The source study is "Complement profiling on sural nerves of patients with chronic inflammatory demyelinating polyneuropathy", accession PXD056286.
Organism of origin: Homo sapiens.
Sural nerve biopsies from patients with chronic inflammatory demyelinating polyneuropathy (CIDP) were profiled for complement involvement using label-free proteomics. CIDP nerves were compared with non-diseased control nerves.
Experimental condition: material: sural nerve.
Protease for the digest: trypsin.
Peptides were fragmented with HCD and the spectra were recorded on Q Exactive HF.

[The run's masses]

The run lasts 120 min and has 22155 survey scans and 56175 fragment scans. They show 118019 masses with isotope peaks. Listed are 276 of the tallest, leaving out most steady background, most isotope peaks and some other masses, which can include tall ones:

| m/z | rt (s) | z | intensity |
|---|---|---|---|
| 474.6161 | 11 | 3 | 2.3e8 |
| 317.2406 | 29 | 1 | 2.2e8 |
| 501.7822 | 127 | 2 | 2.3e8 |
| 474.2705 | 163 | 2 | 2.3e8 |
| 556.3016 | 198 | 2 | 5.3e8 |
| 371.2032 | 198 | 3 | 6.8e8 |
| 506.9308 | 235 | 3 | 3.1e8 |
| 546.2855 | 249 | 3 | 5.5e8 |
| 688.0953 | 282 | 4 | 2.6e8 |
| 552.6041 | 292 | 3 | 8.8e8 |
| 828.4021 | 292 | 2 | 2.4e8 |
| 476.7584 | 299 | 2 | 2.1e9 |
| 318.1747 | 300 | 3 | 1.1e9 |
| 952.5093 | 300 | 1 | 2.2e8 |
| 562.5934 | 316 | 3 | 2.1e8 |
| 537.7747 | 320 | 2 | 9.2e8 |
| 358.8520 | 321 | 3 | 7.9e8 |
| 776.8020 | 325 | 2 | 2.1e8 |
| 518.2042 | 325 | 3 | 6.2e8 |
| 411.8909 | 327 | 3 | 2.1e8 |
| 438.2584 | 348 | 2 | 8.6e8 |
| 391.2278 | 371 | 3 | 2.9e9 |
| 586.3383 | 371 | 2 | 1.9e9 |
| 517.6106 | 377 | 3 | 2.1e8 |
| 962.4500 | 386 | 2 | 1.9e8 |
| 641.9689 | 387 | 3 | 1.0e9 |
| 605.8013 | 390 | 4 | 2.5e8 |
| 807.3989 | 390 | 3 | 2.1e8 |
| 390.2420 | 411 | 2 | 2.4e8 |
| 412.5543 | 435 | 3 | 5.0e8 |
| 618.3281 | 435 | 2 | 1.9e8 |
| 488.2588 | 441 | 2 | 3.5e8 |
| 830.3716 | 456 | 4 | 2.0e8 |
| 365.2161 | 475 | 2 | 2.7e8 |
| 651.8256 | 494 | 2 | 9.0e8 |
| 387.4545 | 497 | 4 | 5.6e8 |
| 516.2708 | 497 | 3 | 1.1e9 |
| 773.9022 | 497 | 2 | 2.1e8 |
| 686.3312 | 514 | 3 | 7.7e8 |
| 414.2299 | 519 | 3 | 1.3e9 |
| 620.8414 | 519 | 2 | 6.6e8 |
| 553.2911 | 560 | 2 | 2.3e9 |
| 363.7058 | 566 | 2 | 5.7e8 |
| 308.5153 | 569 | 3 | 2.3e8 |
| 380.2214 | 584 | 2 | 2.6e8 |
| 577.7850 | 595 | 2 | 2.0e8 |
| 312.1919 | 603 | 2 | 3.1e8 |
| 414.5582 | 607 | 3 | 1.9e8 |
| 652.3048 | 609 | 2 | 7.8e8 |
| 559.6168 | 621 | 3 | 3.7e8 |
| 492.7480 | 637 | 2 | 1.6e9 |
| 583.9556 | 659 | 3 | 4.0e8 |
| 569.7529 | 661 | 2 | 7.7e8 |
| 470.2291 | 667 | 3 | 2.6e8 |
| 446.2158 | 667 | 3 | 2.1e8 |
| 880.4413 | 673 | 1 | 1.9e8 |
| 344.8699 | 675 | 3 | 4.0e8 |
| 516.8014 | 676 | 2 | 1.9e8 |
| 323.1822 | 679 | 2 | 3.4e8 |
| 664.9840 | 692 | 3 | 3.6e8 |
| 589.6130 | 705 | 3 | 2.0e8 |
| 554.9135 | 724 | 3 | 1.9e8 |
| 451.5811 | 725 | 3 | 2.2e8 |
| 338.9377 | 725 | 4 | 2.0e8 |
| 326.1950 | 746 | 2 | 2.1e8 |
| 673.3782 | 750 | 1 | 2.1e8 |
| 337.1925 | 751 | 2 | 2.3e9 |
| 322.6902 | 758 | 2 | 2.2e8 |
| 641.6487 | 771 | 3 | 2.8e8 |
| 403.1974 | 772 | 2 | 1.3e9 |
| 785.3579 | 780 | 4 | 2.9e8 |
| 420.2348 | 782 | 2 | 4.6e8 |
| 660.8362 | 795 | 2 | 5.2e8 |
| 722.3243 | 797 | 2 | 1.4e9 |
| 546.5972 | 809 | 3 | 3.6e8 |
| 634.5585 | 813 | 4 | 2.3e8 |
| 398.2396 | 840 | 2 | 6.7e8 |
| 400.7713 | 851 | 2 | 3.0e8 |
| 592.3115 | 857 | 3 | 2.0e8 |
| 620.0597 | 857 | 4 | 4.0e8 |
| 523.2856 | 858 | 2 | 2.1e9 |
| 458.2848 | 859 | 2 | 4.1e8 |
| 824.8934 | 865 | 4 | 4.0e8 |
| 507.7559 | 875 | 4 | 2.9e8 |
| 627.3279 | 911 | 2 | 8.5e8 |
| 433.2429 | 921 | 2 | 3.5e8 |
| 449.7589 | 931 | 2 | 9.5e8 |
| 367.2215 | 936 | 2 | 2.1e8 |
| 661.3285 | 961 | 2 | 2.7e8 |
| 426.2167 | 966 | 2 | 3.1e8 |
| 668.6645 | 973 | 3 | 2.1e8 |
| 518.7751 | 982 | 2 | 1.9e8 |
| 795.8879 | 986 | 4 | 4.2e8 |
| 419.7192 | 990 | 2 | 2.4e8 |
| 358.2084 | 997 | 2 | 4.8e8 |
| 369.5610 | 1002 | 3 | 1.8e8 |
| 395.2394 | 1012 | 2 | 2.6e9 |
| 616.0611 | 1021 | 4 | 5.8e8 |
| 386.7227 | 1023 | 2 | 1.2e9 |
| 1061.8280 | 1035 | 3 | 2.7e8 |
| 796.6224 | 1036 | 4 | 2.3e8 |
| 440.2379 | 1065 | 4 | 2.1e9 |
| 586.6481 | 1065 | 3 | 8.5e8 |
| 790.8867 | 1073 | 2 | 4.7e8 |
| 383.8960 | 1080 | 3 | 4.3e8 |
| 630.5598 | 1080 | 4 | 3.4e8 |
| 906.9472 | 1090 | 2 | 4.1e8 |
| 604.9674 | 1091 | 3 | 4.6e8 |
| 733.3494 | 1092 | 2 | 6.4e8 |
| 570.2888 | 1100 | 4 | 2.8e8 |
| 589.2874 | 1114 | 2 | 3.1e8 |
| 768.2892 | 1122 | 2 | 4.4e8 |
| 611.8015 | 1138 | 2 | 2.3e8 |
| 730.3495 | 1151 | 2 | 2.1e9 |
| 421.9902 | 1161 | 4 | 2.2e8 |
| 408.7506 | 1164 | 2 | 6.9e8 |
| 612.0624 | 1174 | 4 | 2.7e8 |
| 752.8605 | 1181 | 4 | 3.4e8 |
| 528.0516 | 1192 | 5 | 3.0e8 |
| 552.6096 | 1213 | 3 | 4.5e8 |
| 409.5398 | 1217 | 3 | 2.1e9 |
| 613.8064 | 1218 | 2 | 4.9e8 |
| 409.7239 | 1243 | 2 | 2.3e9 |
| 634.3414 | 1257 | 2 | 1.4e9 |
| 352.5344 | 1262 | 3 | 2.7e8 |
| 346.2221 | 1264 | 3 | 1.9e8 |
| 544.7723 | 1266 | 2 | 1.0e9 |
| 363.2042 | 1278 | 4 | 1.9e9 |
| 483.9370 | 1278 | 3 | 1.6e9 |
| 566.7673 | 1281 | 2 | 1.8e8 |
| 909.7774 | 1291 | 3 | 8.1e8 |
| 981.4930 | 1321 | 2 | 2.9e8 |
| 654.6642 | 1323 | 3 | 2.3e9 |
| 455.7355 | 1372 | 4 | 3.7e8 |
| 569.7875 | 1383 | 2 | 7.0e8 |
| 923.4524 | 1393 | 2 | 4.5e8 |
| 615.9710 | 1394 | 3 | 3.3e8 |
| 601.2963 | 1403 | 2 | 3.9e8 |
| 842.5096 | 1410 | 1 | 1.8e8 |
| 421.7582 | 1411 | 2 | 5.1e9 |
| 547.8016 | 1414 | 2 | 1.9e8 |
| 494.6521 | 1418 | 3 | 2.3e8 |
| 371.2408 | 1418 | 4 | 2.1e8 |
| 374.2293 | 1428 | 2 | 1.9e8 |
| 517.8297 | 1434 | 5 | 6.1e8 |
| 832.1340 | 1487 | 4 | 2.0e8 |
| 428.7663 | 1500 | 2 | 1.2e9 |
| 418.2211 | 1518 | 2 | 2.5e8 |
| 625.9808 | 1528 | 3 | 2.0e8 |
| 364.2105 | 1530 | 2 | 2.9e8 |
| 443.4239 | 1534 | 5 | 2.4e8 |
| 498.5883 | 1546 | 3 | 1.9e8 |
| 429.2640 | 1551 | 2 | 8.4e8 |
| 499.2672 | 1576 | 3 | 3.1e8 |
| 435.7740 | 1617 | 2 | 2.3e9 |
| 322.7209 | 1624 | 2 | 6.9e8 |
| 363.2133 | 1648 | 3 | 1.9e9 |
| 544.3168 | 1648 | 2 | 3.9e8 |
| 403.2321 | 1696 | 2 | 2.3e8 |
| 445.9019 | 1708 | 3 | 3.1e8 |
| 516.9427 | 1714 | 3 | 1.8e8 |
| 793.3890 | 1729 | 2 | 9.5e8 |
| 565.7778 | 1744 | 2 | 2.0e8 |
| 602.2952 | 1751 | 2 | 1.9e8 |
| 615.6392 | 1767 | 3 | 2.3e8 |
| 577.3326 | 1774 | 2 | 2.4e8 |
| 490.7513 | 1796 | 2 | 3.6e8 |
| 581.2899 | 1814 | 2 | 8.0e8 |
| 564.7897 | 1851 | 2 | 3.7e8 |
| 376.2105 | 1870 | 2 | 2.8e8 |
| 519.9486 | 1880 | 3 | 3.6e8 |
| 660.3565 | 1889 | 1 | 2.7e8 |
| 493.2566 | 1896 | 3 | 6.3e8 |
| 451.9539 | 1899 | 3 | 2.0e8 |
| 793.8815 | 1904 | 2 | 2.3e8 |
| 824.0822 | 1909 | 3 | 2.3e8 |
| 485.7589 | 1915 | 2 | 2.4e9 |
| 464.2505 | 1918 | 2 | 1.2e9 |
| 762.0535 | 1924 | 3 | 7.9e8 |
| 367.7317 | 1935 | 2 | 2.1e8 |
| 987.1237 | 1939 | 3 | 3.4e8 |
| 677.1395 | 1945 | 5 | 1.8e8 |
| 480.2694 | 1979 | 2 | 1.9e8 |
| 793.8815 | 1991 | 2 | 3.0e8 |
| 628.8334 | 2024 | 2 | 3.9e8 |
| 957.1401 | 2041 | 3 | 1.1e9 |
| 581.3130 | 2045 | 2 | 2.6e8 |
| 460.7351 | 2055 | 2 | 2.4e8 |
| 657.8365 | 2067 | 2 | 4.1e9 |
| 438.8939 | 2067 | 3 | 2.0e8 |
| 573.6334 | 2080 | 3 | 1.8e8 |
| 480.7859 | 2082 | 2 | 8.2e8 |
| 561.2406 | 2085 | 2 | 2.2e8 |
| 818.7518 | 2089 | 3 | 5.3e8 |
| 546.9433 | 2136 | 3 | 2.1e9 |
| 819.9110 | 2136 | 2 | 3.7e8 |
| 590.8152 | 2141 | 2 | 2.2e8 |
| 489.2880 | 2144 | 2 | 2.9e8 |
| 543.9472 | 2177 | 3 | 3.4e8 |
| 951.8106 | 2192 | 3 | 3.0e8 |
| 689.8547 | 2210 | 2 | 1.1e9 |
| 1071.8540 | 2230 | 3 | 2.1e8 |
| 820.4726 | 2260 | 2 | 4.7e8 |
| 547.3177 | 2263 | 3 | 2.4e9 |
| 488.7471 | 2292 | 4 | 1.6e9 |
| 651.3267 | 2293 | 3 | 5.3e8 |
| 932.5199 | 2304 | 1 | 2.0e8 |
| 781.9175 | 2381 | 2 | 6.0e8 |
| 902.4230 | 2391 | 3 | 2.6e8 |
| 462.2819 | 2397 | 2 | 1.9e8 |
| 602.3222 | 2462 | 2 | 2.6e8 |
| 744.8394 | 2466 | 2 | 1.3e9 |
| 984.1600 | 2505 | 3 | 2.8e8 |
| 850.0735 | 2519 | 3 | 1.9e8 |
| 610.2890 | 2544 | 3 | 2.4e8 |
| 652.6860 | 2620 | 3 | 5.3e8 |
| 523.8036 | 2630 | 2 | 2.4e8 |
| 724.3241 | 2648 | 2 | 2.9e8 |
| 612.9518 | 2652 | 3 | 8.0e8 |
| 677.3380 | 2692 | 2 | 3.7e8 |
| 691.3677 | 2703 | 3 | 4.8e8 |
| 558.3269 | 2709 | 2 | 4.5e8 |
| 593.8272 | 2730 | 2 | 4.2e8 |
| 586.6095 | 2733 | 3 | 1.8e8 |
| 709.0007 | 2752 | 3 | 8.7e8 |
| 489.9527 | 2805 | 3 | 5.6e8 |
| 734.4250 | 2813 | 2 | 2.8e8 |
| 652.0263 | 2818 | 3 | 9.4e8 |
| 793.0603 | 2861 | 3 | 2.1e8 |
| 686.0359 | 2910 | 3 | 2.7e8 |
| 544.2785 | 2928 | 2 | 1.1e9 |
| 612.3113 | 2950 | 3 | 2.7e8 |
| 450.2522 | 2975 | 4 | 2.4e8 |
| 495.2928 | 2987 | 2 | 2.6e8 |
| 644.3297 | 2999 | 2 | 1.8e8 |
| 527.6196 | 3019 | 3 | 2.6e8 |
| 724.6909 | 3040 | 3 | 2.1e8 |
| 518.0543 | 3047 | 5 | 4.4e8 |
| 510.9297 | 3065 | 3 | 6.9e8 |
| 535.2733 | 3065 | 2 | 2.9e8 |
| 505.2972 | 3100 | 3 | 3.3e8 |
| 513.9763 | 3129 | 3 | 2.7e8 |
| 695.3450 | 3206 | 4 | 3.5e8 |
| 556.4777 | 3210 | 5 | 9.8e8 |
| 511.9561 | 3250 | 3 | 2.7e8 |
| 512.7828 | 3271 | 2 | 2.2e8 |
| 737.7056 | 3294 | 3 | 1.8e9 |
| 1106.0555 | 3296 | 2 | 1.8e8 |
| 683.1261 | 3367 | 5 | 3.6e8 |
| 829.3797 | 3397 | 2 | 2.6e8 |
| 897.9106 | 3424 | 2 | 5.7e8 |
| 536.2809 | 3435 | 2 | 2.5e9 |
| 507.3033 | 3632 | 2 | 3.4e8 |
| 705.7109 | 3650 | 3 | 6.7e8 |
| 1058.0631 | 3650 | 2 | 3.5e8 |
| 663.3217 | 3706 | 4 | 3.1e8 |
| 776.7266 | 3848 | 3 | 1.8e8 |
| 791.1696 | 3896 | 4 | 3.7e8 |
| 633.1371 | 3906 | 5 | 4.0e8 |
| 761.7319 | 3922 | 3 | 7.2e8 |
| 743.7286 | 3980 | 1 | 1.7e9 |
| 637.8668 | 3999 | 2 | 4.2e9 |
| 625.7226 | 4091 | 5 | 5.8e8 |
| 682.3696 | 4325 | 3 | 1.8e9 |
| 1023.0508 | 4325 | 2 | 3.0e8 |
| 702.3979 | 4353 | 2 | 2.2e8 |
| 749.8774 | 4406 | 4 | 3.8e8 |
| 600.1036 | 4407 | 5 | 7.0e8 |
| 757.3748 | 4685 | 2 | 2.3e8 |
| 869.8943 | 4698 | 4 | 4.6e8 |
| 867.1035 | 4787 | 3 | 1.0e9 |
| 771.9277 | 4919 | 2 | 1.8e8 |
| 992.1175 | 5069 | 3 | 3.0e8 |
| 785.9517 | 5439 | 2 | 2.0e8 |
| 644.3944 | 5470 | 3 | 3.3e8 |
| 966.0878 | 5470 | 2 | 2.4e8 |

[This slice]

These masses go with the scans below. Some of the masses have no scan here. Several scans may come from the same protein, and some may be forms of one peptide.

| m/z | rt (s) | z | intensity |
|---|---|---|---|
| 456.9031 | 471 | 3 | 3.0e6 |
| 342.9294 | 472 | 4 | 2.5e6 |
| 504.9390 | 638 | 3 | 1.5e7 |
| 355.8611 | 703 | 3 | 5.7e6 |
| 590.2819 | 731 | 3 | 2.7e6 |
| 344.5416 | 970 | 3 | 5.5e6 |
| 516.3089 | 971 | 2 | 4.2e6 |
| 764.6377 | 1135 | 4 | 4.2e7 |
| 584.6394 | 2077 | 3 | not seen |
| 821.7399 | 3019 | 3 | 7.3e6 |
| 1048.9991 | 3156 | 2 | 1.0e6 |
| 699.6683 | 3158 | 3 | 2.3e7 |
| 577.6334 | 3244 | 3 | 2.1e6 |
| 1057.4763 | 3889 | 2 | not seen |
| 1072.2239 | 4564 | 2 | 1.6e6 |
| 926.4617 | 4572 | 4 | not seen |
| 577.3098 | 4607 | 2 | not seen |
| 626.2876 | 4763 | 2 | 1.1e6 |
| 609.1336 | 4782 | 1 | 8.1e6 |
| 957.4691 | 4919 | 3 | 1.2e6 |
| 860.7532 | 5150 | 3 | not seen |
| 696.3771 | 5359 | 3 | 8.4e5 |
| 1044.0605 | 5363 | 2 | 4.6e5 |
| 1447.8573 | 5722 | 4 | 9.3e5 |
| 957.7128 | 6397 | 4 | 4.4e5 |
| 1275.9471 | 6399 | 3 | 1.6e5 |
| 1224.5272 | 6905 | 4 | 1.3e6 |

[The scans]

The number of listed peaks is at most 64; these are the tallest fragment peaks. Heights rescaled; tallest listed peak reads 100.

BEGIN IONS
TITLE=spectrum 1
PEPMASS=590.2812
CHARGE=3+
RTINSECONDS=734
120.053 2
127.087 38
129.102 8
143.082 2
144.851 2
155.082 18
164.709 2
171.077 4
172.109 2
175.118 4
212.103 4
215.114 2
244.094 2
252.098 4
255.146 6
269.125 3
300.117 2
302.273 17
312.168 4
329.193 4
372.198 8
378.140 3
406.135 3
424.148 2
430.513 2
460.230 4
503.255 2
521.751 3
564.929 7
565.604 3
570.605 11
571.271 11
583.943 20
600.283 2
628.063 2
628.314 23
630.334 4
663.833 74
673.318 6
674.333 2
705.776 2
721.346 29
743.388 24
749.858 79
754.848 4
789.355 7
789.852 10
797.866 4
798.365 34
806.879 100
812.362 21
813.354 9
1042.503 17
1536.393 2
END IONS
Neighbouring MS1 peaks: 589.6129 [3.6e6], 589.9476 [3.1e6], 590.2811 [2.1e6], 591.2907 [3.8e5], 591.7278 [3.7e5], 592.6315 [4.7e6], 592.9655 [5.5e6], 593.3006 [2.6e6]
Identified fragments: none made
Sequence: no reliable match

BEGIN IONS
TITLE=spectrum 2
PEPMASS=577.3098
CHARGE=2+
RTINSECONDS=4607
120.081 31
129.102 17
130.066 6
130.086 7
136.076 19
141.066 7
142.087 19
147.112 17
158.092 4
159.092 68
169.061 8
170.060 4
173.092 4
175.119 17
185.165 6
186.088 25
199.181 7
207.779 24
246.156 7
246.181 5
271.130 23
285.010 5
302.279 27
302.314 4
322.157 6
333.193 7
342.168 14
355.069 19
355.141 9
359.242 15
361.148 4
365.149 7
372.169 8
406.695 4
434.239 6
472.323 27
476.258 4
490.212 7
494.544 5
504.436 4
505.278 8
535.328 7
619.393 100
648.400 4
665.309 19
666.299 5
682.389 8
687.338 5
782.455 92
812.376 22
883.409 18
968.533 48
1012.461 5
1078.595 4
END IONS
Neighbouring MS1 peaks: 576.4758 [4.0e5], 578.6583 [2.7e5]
Identified fragments: 175.119 [y1 +R]; 246.156 [y2 +A]; 359.242 [y3 +L]; 472.323 [y4 +L]; 619.393 [y5 +F]; 782.455 [y6 +Y]; 968.533 [y7 +W]; 186.088 [b2 +AN]; 372.169 [b3 +W]; 476.258 [y7-NH3^2]; 169.061 [b2-NH3]; 355.141 [b3-NH3]; 158.092 [a2]; 120.081 [Imm-F]; 136.076 [Imm-Y]; 159.092 [Imm-W]
Sequence: ANWYFLLAR (prob. 99%)

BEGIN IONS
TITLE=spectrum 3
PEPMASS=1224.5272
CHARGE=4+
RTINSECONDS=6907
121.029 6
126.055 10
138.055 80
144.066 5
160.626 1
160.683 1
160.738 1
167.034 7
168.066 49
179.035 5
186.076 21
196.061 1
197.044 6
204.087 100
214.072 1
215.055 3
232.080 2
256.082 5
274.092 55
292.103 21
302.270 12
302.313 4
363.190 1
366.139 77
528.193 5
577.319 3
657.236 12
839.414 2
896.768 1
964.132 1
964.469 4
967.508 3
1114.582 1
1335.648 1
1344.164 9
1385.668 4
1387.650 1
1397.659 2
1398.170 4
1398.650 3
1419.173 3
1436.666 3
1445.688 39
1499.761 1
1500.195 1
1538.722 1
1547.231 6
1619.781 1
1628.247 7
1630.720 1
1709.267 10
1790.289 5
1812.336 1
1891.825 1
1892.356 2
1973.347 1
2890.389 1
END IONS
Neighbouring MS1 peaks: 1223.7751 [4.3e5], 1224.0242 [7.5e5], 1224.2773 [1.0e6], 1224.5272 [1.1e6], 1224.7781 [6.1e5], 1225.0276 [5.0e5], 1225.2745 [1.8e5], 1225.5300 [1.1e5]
Identified fragments: 363.190 [y3 +SEK]; 577.319 [y5 +TI]; 839.414 [y7 +FD]; 967.508 [y8 +K]; 1114.582 [y9 +F]; 138.055 [HexNAc fragment oxonium]; 144.066 [HexNAc fragment oxonium]; 168.066 [HexNAc-2H2O oxonium]; 186.076 [HexNAc-H2O oxonium]; 204.087 [HexNAc oxonium]; 274.092 [NeuAc-H2O oxonium]; 292.103 [NeuAc oxonium]; 366.139 [HexHexNAc oxonium]; 528.193 [Hex2HexNAc oxonium]; 657.236 [HexHexNAcNeuAc oxonium]; 964.132 [Y1^3]; 1344.164 [Y0^2]; 1445.688 [Y1^2]; 1547.231 [Y2^2]; 1628.247 [Y3^2]; 2890.389 [Y1]
Sequence: LGAC[+57.0215]NDTLQQLMEVFKFDTISEK plus an N-glycan near 2206 Da; its composition is open, taking the precursor as the M+2 isotope peak (prob. 90%)

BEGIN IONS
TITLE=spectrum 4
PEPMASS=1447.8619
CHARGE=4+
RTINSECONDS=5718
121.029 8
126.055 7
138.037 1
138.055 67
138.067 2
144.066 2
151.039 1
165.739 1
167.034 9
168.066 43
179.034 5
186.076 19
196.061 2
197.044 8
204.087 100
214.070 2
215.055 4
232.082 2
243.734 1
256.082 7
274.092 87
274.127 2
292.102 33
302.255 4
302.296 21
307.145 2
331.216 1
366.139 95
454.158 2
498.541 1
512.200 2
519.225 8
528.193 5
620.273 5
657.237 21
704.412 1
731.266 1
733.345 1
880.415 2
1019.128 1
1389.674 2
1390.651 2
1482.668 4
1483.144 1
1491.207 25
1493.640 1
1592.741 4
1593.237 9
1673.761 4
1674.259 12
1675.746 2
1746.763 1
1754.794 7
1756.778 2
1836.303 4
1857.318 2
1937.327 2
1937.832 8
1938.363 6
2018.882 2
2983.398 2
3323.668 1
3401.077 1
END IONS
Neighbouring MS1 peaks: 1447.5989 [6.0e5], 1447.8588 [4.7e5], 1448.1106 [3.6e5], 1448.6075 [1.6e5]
Identified fragments: none made
Sequence: no confident match

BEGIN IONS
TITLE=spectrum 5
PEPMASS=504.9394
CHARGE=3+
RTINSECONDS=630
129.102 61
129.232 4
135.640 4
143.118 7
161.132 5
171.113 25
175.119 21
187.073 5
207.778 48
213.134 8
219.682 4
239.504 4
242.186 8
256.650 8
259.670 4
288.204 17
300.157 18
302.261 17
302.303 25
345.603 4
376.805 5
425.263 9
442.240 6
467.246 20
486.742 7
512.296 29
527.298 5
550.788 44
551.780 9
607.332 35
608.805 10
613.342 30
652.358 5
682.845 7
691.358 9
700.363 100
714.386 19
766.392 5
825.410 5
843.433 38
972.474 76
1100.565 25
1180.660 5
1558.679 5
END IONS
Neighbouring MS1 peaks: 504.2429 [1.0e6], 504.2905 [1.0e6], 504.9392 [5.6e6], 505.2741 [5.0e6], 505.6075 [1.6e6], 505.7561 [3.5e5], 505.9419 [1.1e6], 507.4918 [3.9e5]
Identified fragments: 175.119 [y1 +R]; 288.204 [y2 +L]; 425.263 [y3 +H]; 213.134 [y3^2]; 512.296 [y4 +S]; 256.650 [y4^2]; 613.342 [y5 +T]; 714.386 [y6 +T]; 843.433 [y7 +E]; 972.474 [y8 +E]; 486.742 [y8^2]; 1100.565 [y9 +K]; 550.788 [y9^2]; 607.332 [y10^2 +I]; 700.363 [y12^2 +GE]; 467.246 [y12^3]; 171.113 [b2 +IG]; 300.157 [b3 +E]; 825.410 [y7-H2O]; 691.358 [y12-H2O^2]; 652.358 [b6-H2O]; 143.118 [a2]; 187.073 [internal-GE]; 242.186 [internal-IK]
Sequence: IGEIKEETTSHLR (prob. 99%)

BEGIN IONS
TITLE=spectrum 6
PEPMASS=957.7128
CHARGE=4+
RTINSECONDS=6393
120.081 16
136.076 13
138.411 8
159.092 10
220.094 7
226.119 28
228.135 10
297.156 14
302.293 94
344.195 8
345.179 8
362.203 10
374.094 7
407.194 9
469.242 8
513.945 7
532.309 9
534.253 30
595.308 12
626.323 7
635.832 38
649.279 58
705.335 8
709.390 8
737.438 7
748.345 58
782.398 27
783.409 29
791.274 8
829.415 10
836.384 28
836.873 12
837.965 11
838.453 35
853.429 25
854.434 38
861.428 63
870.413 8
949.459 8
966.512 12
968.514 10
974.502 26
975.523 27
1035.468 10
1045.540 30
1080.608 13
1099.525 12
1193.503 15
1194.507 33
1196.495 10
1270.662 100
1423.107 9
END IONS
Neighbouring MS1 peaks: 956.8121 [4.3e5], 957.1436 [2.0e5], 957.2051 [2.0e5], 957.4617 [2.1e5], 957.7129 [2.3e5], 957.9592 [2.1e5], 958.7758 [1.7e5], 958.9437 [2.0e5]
Identified fragments: 362.203 [y3 +QSK]; 534.253 [y5 +GD]; 649.279 [y6 +D]; 748.345 [y7 +V]; 861.428 [y8 +L]; 974.502 [y9 +L]; 1045.540 [y10 +A]; 1270.662 [y12 +PQ]; 635.832 [y12^2]; 829.415 [b8]; 344.195 [y3-H2O]; 345.179 [y3-NH3]; 626.323 [b6-H2O]; 226.119 [internal-QP]; 228.135 [internal-VQ]; 297.156 [internal-PQA]; 120.081 [Imm-F]; 136.076 [Imm-Y]; 159.092 [Imm-W]
Sequence: LSWSVAQGPFDSFVVQYEDTNGQPQALLVDGDQSK via the M+2 peak (prob. 70%); or LSWSVAQGPFDSFVVQYEDTN[+0.9840]GQPQALLVDGDQSK via the M+1 peak (prob. 15%)
Deamidation and a 13C precursor both add about 1 Da.

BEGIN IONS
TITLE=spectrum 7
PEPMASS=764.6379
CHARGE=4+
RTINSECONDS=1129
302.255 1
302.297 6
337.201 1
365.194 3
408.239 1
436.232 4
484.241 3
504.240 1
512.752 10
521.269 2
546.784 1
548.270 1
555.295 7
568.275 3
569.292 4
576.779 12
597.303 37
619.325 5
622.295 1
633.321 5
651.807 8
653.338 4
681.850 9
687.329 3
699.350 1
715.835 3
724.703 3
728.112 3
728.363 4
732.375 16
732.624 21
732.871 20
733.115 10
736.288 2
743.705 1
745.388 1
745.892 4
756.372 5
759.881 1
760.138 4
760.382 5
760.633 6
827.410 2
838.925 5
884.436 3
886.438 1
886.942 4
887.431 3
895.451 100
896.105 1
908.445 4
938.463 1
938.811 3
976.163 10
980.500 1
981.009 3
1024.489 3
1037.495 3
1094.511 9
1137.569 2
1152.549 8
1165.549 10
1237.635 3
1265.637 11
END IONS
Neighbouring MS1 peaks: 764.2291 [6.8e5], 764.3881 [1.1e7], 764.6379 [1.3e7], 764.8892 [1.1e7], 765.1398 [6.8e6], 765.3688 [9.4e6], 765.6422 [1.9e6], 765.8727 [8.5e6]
Identified fragments: none made
Sequence: no confident match

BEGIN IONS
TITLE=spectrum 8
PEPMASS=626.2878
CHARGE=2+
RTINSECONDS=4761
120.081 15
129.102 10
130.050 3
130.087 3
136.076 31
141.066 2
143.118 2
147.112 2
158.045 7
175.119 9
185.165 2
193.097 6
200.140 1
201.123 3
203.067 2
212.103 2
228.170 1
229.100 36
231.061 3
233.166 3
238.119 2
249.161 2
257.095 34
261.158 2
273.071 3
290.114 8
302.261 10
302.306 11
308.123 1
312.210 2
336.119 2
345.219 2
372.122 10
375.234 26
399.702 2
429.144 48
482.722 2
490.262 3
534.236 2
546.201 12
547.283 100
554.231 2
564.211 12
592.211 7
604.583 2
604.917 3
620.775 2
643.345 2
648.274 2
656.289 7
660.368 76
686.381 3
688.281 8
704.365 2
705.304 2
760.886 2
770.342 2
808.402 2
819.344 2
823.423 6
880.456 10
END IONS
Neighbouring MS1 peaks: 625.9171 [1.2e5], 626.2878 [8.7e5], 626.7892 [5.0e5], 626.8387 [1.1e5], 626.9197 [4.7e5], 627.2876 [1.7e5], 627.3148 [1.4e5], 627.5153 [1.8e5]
Identified fragments: 175.119 [y1 +R]; 375.234 [y3 +SI]; 490.262 [y4 +D]; 547.283 [y5 +G]; 660.368 [y6 +I]; 823.423 [y7 +Y]; 880.456 [y8 +G]; 257.095 [b2 +C[+39.9949]L]; 372.122 [b3 +D]; 429.144 [b4 +G]; 592.211 [b5 +Y]; 643.345 [y6-NH3]; 229.100 [a2]; 564.211 [a5]; 201.123 [internal-SI]; 203.067 [internal-DS]; 336.119 [internal-DGY]; 136.076 [Imm-Y]
Sequence: C[+39.9949]LDGYIGDSIR (prob. 75%)

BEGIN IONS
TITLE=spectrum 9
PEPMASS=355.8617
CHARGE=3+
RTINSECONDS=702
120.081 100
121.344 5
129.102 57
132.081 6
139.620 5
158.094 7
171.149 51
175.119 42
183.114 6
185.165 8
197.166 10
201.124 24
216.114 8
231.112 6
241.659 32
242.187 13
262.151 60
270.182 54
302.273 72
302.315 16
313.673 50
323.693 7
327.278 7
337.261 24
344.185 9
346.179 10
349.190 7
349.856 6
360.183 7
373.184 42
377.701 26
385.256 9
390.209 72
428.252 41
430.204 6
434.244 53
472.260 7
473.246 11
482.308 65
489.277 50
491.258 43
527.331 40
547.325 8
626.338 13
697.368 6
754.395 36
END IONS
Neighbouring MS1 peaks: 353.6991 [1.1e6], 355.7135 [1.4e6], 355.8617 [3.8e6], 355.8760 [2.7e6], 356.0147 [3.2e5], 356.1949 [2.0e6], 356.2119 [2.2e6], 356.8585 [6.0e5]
Identified fragments: 175.119 [y1 +R]; 262.151 [y2 +S]; 390.209 [y3 +Q]; 491.258 [y4 +T]; 428.252 [b4]; 158.094 [y1-NH3]; 373.184 [y3-NH3]; 473.246 [y4-H2O]; 346.179 [y6-H2O^2]; 349.856 [prec-H2O^3]; 120.081 [Imm-F]
Sequence: DKLAFTQSR (prob. 99%)

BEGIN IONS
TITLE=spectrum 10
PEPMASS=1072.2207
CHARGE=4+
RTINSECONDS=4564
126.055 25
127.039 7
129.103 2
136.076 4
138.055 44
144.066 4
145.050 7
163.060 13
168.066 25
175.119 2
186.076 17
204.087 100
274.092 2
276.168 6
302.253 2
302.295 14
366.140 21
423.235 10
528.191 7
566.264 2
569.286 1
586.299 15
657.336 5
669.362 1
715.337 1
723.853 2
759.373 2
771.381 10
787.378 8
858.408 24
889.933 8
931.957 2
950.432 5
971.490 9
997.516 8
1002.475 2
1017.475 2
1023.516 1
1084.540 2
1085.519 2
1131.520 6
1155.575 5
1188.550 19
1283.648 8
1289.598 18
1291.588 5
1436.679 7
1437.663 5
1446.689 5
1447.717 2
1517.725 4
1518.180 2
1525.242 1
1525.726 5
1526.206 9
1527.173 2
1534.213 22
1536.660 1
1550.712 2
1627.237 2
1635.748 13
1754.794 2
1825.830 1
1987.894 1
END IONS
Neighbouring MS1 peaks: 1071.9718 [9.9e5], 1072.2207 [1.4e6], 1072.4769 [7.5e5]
Identified fragments: 175.119 [y1 +R]; 423.235 [y3 +FT]; 657.336 [y5 +AY]; 771.381 [y6 +N]; 858.408 [y7 +S]; 971.490 [y8 +I]; 1131.520 [y9 +C[+57.0215]]; 566.264 [y9^2]; 1188.550 [y10 +G]; 1289.598 [y11 +T]; 1436.679 [y12 +F]; 1550.712 [y13 +N]; 276.168 [b2 +KF]; 586.299 [b4 +YF]; 787.378 [b7 +GGS]; 997.516 [b9 +PI]; 1084.540 [b10 +S]; 1155.575 [b11 +A]; 1283.648 [b12 +Q]; 1446.689 [b13 +Y]; 723.853 [b13^2]; 1517.725 [b14 +A]; 759.373 [b14^2]; 889.933 [b16^2 +NF]; 569.286 [b4-NH3]; 715.337 [b13-NH3^2]; 931.957 [b17-NH3^2]; 138.055 [HexNAc fragment oxonium]; 144.066 [HexNAc fragment oxonium]; 168.066 [HexNAc-2H2O oxonium]; 186.076 [HexNAc-H2O oxonium]; 204.087 [HexNAc oxonium]; 366.140 [HexHexNAc oxonium]; 528.191 [Hex2HexNAc oxonium]; 1534.213 [Y0^2]; 1635.748 [Y1^2]; 136.076 [Imm-Y]
Sequence: KFYFGGSPISAQYAN[+1216.4229]FTGC[+57.0215]ISNAYFTR via the M+2 peak (prob. 90%)

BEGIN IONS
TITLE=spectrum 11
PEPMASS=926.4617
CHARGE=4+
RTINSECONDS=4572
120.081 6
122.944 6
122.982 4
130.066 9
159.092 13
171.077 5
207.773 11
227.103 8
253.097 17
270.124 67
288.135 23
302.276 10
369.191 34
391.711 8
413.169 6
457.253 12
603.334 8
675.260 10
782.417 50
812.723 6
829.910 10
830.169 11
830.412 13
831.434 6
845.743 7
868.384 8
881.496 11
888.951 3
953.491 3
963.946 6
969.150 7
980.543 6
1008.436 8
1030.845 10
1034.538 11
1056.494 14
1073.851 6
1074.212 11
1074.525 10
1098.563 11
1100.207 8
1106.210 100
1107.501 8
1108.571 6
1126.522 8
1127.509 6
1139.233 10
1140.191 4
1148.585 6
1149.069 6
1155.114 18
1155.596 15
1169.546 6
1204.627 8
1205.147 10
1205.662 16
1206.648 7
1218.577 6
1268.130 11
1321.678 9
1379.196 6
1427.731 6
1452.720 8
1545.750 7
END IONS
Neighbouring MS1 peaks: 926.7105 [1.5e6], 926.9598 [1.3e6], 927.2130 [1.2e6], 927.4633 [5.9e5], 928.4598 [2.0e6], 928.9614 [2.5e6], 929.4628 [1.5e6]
Identified fragments: 457.253 [y4]; 782.417 [y7 +PVE]; 391.711 [y7^2]; 881.496 [y8 +V]; 980.543 [y9 +V]; 1205.662 [y11 +PQ]; 603.334 [y11^2]; 831.434 [y15^2]; 888.951 [y16^2 +D]; 1034.538 [y18^2 +YK]; 1098.563 [y19^2 +Q]; 1155.114 [y20^2 +I]; 1204.627 [y21^2 +V]; 1321.678 [y23^2 +SF]; 1379.196 [y24^2 +D]; 1452.720 [y25^2 +F]; 1545.750 [y27^2 +GE]; 1030.845 [y27^3]; 1073.851 [y28^3 +E]; 1106.210 [y29^3 +P]; 829.910 [y29^4]; 1139.233 [y30^3 +V]; 288.135 [b2 +WT]; 270.124 [b2-H2O]; 369.191 [b3-H2O]; 227.103 [internal-PE]; 413.169 [internal-PEGE]; 675.260 [internal-PEGEFD]; 120.081 [Imm-F]; 159.092 [Imm-W]; 830.169 [y29^4 13C]; 830.412 [y29^4 13C2]
Sequence: WTVPEGEFDSFVIQYKDRDGQPQVVPVEGPQR (prob. 99%)

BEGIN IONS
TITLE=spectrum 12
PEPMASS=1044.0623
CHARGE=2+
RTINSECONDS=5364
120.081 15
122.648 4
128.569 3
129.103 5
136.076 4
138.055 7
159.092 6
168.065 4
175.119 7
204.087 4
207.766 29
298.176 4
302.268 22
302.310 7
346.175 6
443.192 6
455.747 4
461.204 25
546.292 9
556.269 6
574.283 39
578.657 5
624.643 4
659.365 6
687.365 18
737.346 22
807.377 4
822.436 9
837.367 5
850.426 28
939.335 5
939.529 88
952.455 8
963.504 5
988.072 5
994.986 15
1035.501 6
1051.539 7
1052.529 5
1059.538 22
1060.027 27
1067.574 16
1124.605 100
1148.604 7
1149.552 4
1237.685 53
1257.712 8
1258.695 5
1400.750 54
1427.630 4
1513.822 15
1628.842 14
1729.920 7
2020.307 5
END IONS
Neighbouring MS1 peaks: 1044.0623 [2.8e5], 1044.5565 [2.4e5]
Identified fragments: 175.119 [y1 +R]; 939.529 [y8]; 1067.574 [y10 +GA]; 1124.605 [y11 +G]; 1237.685 [y12 +I]; 1400.750 [y13 +Y]; 1513.822 [y14 +I]; 1628.842 [y15 +D]; 1729.920 [y16 +T]; 574.283 [b5]; 687.365 [b6 +I]; 850.426 [b7 +Y]; 963.504 [b8 +I]; 1148.604 [b11 +GGA]; 556.269 [b5-H2O]; 1059.538 [b10-H2O]; 546.292 [a5]; 822.436 [a7]; 346.175 [internal-PFT]; 461.204 [internal-PFTD]; 737.346 [internal-PFTDIY]; 120.081 [Imm-F]; 136.076 [Imm-Y]
Sequence: IPFTDIYIGGAPPEILQSR (prob. 99%)

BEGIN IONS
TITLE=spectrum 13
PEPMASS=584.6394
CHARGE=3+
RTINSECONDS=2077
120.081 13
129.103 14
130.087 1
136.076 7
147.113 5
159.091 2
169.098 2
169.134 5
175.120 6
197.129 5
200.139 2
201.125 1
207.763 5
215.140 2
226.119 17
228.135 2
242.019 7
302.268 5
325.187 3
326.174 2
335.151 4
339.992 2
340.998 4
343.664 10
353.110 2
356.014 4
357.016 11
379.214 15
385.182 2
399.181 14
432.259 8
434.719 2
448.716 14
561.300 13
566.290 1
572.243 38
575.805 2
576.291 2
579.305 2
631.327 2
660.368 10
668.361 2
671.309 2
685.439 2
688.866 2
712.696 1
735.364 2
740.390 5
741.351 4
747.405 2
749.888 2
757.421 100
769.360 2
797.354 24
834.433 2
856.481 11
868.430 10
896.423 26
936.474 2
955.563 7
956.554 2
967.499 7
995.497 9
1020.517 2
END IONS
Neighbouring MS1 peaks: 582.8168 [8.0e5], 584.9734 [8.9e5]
Identified fragments: 175.120 [y1 +R]; 432.259 [y4 +GSL]; 561.300 [y5 +E]; 660.368 [y6 +V]; 757.421 [y7 +P]; 379.214 [y7^2]; 955.563 [y9 +VV]; 572.243 [b5]; 335.151 [b6^2 +P]; 797.354 [b7 +Q]; 399.181 [b7^2]; 896.423 [b8 +V]; 448.716 [b8^2]; 995.497 [b9 +V]; 740.390 [y7-NH3]; 769.360 [a7]; 868.430 [a8]; 967.499 [a9]; 169.134 [internal-VP-CO]; 197.129 [internal-VP]; 200.139 [internal-QV-CO]; 201.125 [internal-SL]; 226.119 [internal-QP]; 228.135 [internal-QV]; 325.187 [internal-PQV]; 326.174 [internal-PVE]
Sequence: DRDGQPQVVPVEGSLR (prob. 99%)

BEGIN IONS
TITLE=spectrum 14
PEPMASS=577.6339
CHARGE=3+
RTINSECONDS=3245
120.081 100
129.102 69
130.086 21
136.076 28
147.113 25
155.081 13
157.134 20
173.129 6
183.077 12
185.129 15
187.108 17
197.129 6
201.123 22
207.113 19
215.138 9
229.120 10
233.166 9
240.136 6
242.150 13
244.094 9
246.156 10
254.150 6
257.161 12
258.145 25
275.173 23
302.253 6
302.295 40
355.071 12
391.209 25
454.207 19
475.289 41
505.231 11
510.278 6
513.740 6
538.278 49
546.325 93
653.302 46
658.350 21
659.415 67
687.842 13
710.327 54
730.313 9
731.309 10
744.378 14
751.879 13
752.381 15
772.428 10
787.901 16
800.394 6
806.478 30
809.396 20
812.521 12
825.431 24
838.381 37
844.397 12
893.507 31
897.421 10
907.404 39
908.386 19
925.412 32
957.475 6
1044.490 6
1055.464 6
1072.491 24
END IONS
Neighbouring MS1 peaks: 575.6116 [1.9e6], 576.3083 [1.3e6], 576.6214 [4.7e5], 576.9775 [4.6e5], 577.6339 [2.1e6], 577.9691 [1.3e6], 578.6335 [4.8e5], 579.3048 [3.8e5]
Identified fragments: 147.113 [y1 +K]; 275.173 [y2 +Q]; 475.289 [y4 +SI]; 546.325 [y5 +A]; 659.415 [y6 +I]; 806.478 [y7 +F]; 893.507 [y8 +S]; 752.381 [y13^2]; 787.901 [y14^2 +A]; 391.209 [b3 +RAY]; 538.278 [b4 +F]; 653.302 [b5 +N[+0.9840]]; 710.327 [b6 +G]; 838.381 [b7 +Q]; 925.412 [b8 +S]; 1072.491 [b9 +F]; 129.102 [y1-H2O]; 130.086 [y1-NH3]; 257.161 [y2-H2O]; 258.145 [y2-NH3]; 907.404 [b8-H2O]; 908.386 [b8-NH3]; 454.207 [b8-H2O^2]; 1055.464 [b9-NH3]; 897.421 [a8]; 1044.490 [a9]; 157.134 [internal-IA-CO]; 173.129 [internal-SI-CO]; 185.129 [internal-IA]; 201.123 [internal-SI]; 242.150 [internal-IQ]; 120.081 [Imm-F]; 136.076 [Imm-Y]
Sequence: RAYFN[+0.9840]GQSFIASIQK (prob. 99%)

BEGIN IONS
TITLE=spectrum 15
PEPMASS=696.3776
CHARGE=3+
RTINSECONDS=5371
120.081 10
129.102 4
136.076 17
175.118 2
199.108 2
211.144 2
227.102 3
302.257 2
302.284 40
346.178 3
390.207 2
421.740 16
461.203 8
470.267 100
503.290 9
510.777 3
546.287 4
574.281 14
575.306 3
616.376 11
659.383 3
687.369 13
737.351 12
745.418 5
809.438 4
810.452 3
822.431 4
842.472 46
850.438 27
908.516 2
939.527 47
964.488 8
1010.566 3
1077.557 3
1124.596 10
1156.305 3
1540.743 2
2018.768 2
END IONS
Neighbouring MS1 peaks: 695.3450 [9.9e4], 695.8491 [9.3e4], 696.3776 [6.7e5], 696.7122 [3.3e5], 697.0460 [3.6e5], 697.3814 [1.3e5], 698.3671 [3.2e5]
Same neutral mass as scan 12, in a different charge state and at about the same time. Shared peaks include that scan's b5, b6, b7, y1, y8 and y11.
Identified fragments: 175.118 [y1 +R]; 390.207 [y3 +QS]; 503.290 [y4 +L]; 616.376 [y5 +I]; 745.418 [y6 +E]; 842.472 [y7 +P]; 421.740 [y7^2]; 939.527 [y8 +P]; 470.267 [y8^2]; 1010.566 [y9 +A]; 1124.596 [y11 +GG]; 211.144 [b2 +IP]; 574.281 [b5 +FTD]; 687.369 [b6 +I]; 850.438 [b7 +Y]; 1077.557 [b10 +IGG]; 546.287 [a5]; 822.431 [a7]; 199.108 [internal-PE-CO]; 227.102 [internal-PE]; 461.203 [internal-PFTD]; 737.351 [internal-PFTDIY]; 120.081 [Imm-F]; 136.076 [Imm-Y]
Sequence: IPFTDIYIGGAPPEILQSR (prob. 99%)

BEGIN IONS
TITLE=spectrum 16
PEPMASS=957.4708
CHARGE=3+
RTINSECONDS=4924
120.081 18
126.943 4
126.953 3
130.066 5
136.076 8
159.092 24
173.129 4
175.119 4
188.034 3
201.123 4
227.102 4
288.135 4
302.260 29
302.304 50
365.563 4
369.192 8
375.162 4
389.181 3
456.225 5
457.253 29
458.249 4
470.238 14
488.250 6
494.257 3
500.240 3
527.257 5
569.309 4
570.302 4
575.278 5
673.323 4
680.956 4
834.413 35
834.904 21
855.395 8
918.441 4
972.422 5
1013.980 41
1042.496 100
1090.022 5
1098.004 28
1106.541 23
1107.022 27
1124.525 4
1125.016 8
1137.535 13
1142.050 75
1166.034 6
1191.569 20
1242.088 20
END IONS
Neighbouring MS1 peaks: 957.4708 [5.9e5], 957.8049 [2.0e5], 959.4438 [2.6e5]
Identified fragments: 175.119 [y1 +R]; 457.253 [y4 +GQP]; 673.323 [y6 +TD]; 834.413 [y14^2]; 1013.980 [y17^2 +PFD]; 1042.496 [y18^2 +G]; 1106.541 [y19^2 +Q]; 1142.050 [y20^2 +A]; 1191.569 [y21^2 +V]; 1242.088 [y22^2 +T]; 201.123 [b2 +LS]; 488.250 [b4 +WT]; 1098.004 [y19-NH3^2]; 369.192 [b3-H2O]; 470.238 [b4-H2O]; 569.309 [b5-H2O]; 1090.022 [b19-H2O^2]; 173.129 [a2]; 288.135 [internal-WT]; 120.081 [Imm-F]; 136.076 [Imm-Y]; 159.092 [Imm-W]
Sequence: LSWTVAQGPFDSFVVQYRDTDGQPR via the M+1 peak (prob. 90%)

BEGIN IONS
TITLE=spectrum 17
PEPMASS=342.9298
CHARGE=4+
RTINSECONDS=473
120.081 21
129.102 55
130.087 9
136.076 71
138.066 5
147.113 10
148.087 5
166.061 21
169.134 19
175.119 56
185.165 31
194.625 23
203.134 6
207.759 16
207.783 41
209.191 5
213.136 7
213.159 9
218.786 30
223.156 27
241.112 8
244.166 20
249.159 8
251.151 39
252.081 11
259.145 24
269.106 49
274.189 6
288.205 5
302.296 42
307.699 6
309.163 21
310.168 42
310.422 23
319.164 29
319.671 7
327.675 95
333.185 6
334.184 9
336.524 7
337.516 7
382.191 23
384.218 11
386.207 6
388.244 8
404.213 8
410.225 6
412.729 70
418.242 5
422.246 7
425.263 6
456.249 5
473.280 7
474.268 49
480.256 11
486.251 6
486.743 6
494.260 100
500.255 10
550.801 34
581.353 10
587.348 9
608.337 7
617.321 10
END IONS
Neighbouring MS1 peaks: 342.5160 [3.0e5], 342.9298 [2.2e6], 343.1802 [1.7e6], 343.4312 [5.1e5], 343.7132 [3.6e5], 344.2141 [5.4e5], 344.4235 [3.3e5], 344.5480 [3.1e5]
Identified fragments: 175.119 [y1 +R]; 388.244 [y3 +GR]; 194.625 [y3^2]; 130.087 [y3^3]; 259.145 [y4^2 +E]; 327.675 [y5^2 +H]; 218.786 [y5^3]; 384.218 [y6^2 +L]; 412.729 [y7^2 +G]; 494.260 [y8^2 +Y]; 550.801 [y9^2 +L]; 310.168 [y10^4 +H]; 269.106 [b2 +MH]; 382.191 [b3 +L]; 500.255 [y4-NH3]; 319.164 [y5-NH3^2]; 404.213 [y7-NH3^2]; 241.112 [a2]; 223.156 [internal-HL-CO]; 251.151 [internal-HL]; 136.076 [Imm-Y]; 310.422 [y10^4 13C]
Sequence: MHLYGLHEGRR (prob. 99%)

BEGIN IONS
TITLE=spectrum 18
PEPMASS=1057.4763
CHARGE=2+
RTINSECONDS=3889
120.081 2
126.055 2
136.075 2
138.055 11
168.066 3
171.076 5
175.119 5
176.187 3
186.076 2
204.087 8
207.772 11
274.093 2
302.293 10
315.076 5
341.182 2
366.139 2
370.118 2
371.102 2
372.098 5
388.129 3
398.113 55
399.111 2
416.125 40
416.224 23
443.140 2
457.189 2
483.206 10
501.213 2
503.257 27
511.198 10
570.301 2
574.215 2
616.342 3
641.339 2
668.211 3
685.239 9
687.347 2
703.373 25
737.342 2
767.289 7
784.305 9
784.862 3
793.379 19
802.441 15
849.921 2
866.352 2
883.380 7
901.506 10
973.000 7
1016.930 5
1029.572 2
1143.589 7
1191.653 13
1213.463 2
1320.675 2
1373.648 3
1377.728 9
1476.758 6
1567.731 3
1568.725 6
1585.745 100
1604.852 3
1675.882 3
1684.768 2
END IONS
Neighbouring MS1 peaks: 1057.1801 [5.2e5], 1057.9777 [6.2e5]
Identified fragments: 175.119 [y1 +R]; 416.224 [y4 +PGS]; 503.257 [y5 +S]; 616.342 [y6 +L]; 703.373 [y7 +S]; 802.441 [y8 +V]; 901.506 [y9 +V]; 1029.572 [y10 +Q]; 1373.648 [y13 +DDN]; 687.347 [y13^2]; 1585.745 [y15 +PD]; 793.379 [y15^2]; 849.921 [y16^2 +I]; 315.076 [b3 +C[+57.0215]GN[-17.0265]]; 416.125 [b4 +T]; 1567.731 [y15-H2O]; 1568.725 [y15-NH3]; 784.862 [y15-NH3^2]; 398.113 [b4-H2O]; 511.198 [b5-H2O]; 388.129 [a4]; 443.140 [internal-PDDD]; 685.239 [internal-PDDDNQ]
Sequence: C[+57.0215]GN[-17.0265]TIPDDDNQVVSLSPGSR (prob. 75%)

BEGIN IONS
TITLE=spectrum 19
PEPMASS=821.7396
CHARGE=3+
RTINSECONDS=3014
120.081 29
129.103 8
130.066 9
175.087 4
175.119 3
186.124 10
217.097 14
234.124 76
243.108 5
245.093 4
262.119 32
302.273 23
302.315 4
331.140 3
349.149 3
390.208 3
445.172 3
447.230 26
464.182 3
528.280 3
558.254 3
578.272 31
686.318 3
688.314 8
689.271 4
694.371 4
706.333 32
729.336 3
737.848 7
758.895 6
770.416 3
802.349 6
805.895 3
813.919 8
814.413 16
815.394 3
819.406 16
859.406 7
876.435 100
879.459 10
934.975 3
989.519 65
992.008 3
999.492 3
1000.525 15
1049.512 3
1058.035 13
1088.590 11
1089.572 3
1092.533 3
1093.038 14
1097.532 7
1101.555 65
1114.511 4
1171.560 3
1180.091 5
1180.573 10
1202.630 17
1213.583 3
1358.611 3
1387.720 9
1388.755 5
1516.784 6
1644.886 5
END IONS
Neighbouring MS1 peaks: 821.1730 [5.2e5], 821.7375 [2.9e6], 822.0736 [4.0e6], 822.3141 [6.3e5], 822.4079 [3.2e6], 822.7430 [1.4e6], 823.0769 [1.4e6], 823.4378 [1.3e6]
Identified fragments: 175.119 [y1 +R]; 390.208 [y3 +TN]; 447.230 [y4 +G]; 578.272 [y5 +M]; 706.333 [y6 +Q]; 819.406 [y7 +L]; 876.435 [y8 +G]; 989.519 [y9 +I]; 1088.590 [y10 +V]; 1202.630 [y11 +N]; 1387.720 [y13 +GK]; 694.371 [y13^2]; 1516.784 [y14 +E]; 758.895 [y14^2]; 1000.525 [y18^2]; 1058.035 [y19^2 +D]; 1101.555 [y20^2 +S]; 262.119 [b2 +NF]; 349.149 [b3 +S]; 464.182 [b4 +D]; 688.314 [b12^2]; 737.848 [b13^2 +V]; 879.459 [b16^2 +IGL]; 859.406 [y8-NH3]; 813.919 [y15-H2O^2]; 814.413 [y15-NH3^2]; 992.008 [y18-NH3^2]; 1049.512 [y19-NH3^2]; 1092.533 [y20-H2O^2]; 1093.038 [y20-NH3^2]; 245.093 [b2-NH3]; 331.140 [b3-H2O]; 802.349 [b7-NH3]; 1358.611 [b12-NH3]; 729.336 [b13-NH3^2]; 934.975 [b17-NH3^2]; 234.124 [a2]; 186.124 [internal-GK]; 243.108 [internal-NQ]; 120.081 [Imm-F]
Sequence: NFSDNQLQEGKNVIGLQMGTNR (prob. 99%)

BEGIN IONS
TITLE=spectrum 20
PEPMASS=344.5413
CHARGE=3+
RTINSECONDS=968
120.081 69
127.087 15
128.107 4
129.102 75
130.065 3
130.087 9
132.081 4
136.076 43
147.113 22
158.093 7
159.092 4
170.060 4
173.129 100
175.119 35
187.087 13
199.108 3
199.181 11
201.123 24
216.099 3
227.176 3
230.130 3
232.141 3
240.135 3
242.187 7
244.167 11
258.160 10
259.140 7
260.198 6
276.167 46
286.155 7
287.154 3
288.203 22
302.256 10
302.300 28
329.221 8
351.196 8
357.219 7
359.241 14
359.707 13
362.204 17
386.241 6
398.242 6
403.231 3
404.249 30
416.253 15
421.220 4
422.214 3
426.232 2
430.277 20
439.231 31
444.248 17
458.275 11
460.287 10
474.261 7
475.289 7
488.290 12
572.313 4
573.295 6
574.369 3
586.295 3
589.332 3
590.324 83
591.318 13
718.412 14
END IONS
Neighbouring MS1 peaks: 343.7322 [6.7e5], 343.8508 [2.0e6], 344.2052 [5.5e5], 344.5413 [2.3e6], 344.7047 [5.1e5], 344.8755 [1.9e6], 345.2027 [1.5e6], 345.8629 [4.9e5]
Identified fragments: 147.113 [y1 +K]; 362.204 [y3 +SQ]; 475.289 [y4 +I]; 590.324 [y5 +D]; 718.412 [y6 +K]; 359.707 [y6^2]; 416.253 [y7^2 +L]; 201.123 [b2 +SL]; 129.102 [y1-H2O]; 130.087 [y1-NH3]; 572.313 [y5-H2O]; 573.295 [y5-NH3]; 351.196 [y6-NH3^2]; 173.129 [a2]; 444.248 [internal-KDIS]
Sequence: SLLKDISQK (prob. 99%)

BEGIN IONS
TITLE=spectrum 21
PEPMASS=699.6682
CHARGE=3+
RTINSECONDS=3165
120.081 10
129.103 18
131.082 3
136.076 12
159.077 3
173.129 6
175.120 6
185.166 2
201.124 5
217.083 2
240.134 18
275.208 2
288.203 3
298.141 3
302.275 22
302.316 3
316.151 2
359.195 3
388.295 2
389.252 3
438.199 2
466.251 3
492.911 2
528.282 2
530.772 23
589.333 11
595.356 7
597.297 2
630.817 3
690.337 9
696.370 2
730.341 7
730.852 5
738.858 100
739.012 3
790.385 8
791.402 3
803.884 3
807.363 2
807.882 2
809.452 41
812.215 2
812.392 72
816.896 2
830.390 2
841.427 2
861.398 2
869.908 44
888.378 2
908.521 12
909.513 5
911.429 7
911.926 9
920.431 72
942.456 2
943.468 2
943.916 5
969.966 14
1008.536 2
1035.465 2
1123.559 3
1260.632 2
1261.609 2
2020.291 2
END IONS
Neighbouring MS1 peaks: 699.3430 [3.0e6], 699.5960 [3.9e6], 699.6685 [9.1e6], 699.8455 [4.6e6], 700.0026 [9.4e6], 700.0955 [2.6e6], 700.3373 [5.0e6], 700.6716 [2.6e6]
Identified fragments: 175.120 [y1 +R]; 288.203 [y2 +L]; 389.252 [y3 +T]; 589.333 [y5 +AE]; 466.251 [y8^2 +RAD]; 530.772 [y9^2 +E]; 690.337 [y12^2 +GFD]; 738.858 [y13^2 +P]; 812.392 [y14^2 +F]; 869.908 [y15^2 +D]; 920.431 [y16^2 +T]; 969.966 [y17^2 +V]; 159.077 [b2 +GT]; 359.195 [b4 +VT]; 730.341 [y13-NH3^2]; 803.884 [y14-NH3^2]; 861.398 [y15-NH3^2]; 911.429 [y16-H2O^2]; 911.926 [y16-NH3^2]; 240.134 [b3-H2O]; 131.082 [a2]; 173.129 [internal-TV-CO]; 201.124 [internal-TV]; 217.083 [internal-TD]; 298.141 [internal-VTD-H2O]; 316.151 [internal-VTD]; 120.081 [Imm-F]
Sequence: GTVTDFPGFDERADAETLR (prob. 99%)
Likely interfering peptide: LVRPEVDVM[+15.9949]C[+57.0215]TAFHDNEETFLKK, charge 4, m/z 699.34; its peaks: 275.208 [y2]; 388.295 [y3]; 595.356 [b5]; 809.452 [b7]; 908.521 [b8]; 1008.536 [y8]; 1123.559 [y9]; 1260.632 [y10]

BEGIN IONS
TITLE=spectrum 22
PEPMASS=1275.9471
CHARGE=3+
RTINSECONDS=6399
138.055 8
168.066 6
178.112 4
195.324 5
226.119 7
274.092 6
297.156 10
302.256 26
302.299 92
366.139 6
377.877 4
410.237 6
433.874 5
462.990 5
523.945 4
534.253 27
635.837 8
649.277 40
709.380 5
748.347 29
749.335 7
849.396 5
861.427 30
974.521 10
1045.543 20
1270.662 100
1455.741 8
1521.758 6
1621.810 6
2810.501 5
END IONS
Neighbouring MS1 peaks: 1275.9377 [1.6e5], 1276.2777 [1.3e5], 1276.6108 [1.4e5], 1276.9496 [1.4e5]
Identified fragments: 534.253 [y5]; 649.277 [y6 +D]; 748.347 [y7 +V]; 861.427 [y8 +L]; 974.521 [y9 +L]; 1045.543 [y10 +A]; 1270.662 [y12 +PQ]; 635.837 [y12^2]; 1455.741 [y14 +GQ]; 1521.758 [b14]; 226.119 [internal-QP]; 297.156 [internal-PQA]; 410.237 [internal-PQAL]
Sequence: LSWSVAQGPFDSFVVQYEDTNGQPQALLVDGDQSK (prob. 90%)

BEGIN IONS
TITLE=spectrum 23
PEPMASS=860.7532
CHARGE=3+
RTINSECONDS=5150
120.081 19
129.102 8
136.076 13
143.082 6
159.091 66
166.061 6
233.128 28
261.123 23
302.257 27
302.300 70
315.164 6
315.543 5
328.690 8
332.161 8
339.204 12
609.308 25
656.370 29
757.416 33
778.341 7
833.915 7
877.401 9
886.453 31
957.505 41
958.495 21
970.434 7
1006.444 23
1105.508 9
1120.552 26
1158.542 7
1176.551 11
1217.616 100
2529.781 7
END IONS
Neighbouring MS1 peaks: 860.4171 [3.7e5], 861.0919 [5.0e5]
Identified fragments: 656.370 [y6]; 328.690 [y6^2]; 757.416 [y7 +T]; 886.453 [y8 +E]; 957.505 [y9 +A]; 1120.552 [y10 +Y]; 1217.616 [y11 +P]; 609.308 [y11^2]; 143.082 [b2 +AA]; 778.341 [b9]; 877.401 [b10 +V]; 1006.444 [b11 +E]; 1105.508 [b12 +V]; 1176.551 [b13 +A]; 1158.542 [b13-H2O]; 233.128 [internal-PY-CO]; 261.123 [internal-PY]; 332.161 [internal-PYA]; 120.081 [Imm-F]; 136.076 [Imm-Y]; 159.091 [Imm-W]
Sequence: AAGSSGFEAVEVAWPYAETPEALAR via the M+1 peak (prob. 99%)

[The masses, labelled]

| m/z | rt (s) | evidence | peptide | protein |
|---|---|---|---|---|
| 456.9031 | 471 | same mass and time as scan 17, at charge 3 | MHLYGLHEGRR | TNXB |
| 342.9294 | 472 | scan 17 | MHLYGLHEGRR | TNXB |
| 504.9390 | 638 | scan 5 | IGEIKEETTSHLR | a variant or close relative of KNG1 |
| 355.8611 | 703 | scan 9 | DKLAFTQSR | LAMA4 |
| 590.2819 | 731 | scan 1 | no label | - |
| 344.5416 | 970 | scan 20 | SLLKDISQK | LAMB1 |
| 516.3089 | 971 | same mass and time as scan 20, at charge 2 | SLLKDISQK | LAMB1 |
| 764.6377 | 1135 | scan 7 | no label | - |
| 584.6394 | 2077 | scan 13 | DRDGQPQVVPVEGSLR | TNXB |
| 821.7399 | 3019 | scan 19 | NFSDNQLQEGKNVIGLQMGTNR | TAGLN2 |
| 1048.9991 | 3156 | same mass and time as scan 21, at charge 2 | GTVTDFPGFDERADAETLR | ANXA5 |
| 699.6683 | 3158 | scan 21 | GTVTDFPGFDERADAETLR | ANXA5 |
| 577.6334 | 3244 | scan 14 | RAYFN[+0.9840]GQSFIASIQK | LAMA4 |
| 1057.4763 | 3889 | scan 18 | C[+57.0215]GN[-17.0265]TIPDDDNQVVSLSPGSR (uncertain) | LAMB1, if the peptide is right |
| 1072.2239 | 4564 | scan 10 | KFYFGGSPISAQYAN[+1216.4229]FTGC[+57.0215]ISNAYFTR via the M+2 peak | LAMA4 |
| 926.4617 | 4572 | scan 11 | WTVPEGEFDSFVIQYKDRDGQPQVVPVEGPQR | TNXB |
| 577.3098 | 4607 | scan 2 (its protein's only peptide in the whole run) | ANWYFLLAR | ACADM (rests on one peptide) |
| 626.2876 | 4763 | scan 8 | C[+39.9949]LDGYIGDSIR (uncertain) | LAMA4, if the peptide is right |
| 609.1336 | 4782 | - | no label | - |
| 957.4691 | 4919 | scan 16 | LSWTVAQGPFDSFVVQYRDTDGQPR via the M+1 peak | TNXB |
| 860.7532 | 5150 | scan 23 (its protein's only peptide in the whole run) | AAGSSGFEAVEVAWPYAETPEALAR via the M+1 peak | HYI (rests on one peptide) |
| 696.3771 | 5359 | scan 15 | IPFTDIYIGGAPPEILQSR | LAMA4 |
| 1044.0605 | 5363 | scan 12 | IPFTDIYIGGAPPEILQSR | LAMA4 |
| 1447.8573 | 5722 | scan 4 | no label | - |
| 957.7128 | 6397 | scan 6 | LSWSVAQGPFDSFVVQYEDTNGQPQALLVDGDQSK via the M+2 peak (uncertain) | TNXB (or a close relative) |
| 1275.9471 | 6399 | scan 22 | LSWSVAQGPFDSFVVQYEDTNGQPQALLVDGDQSK | TNXB (or a close relative) |
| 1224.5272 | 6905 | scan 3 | LGAC[+57.0215]NDTLQQLMEVFKFDTISEK with an N-glycan of about 2206 Da, composition not settled, taking the precursor as the M+2 isotope peak | SERPINC1 |

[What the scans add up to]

- Scans 6, 11, 13, 16, 17 and 22: 5 peptides of Tenascin-X (TNXB, P22105). These scans cover residues 1082-1113, 1812-1827, 2161-2171, 3467-3491 and 3574-3608 of its 4244 residues. 1 of the peptides could also come from a close relative.
- Scans 9, 10, 12, 14 and 15: 4 peptides of Laminin subunit alpha-4 (LAMA4, Q16363). These scans cover residues 1038-1046, 1168-1186, 1236-1250 and 1352-1378 of its 1823 residues. Scan 8 may belong here too.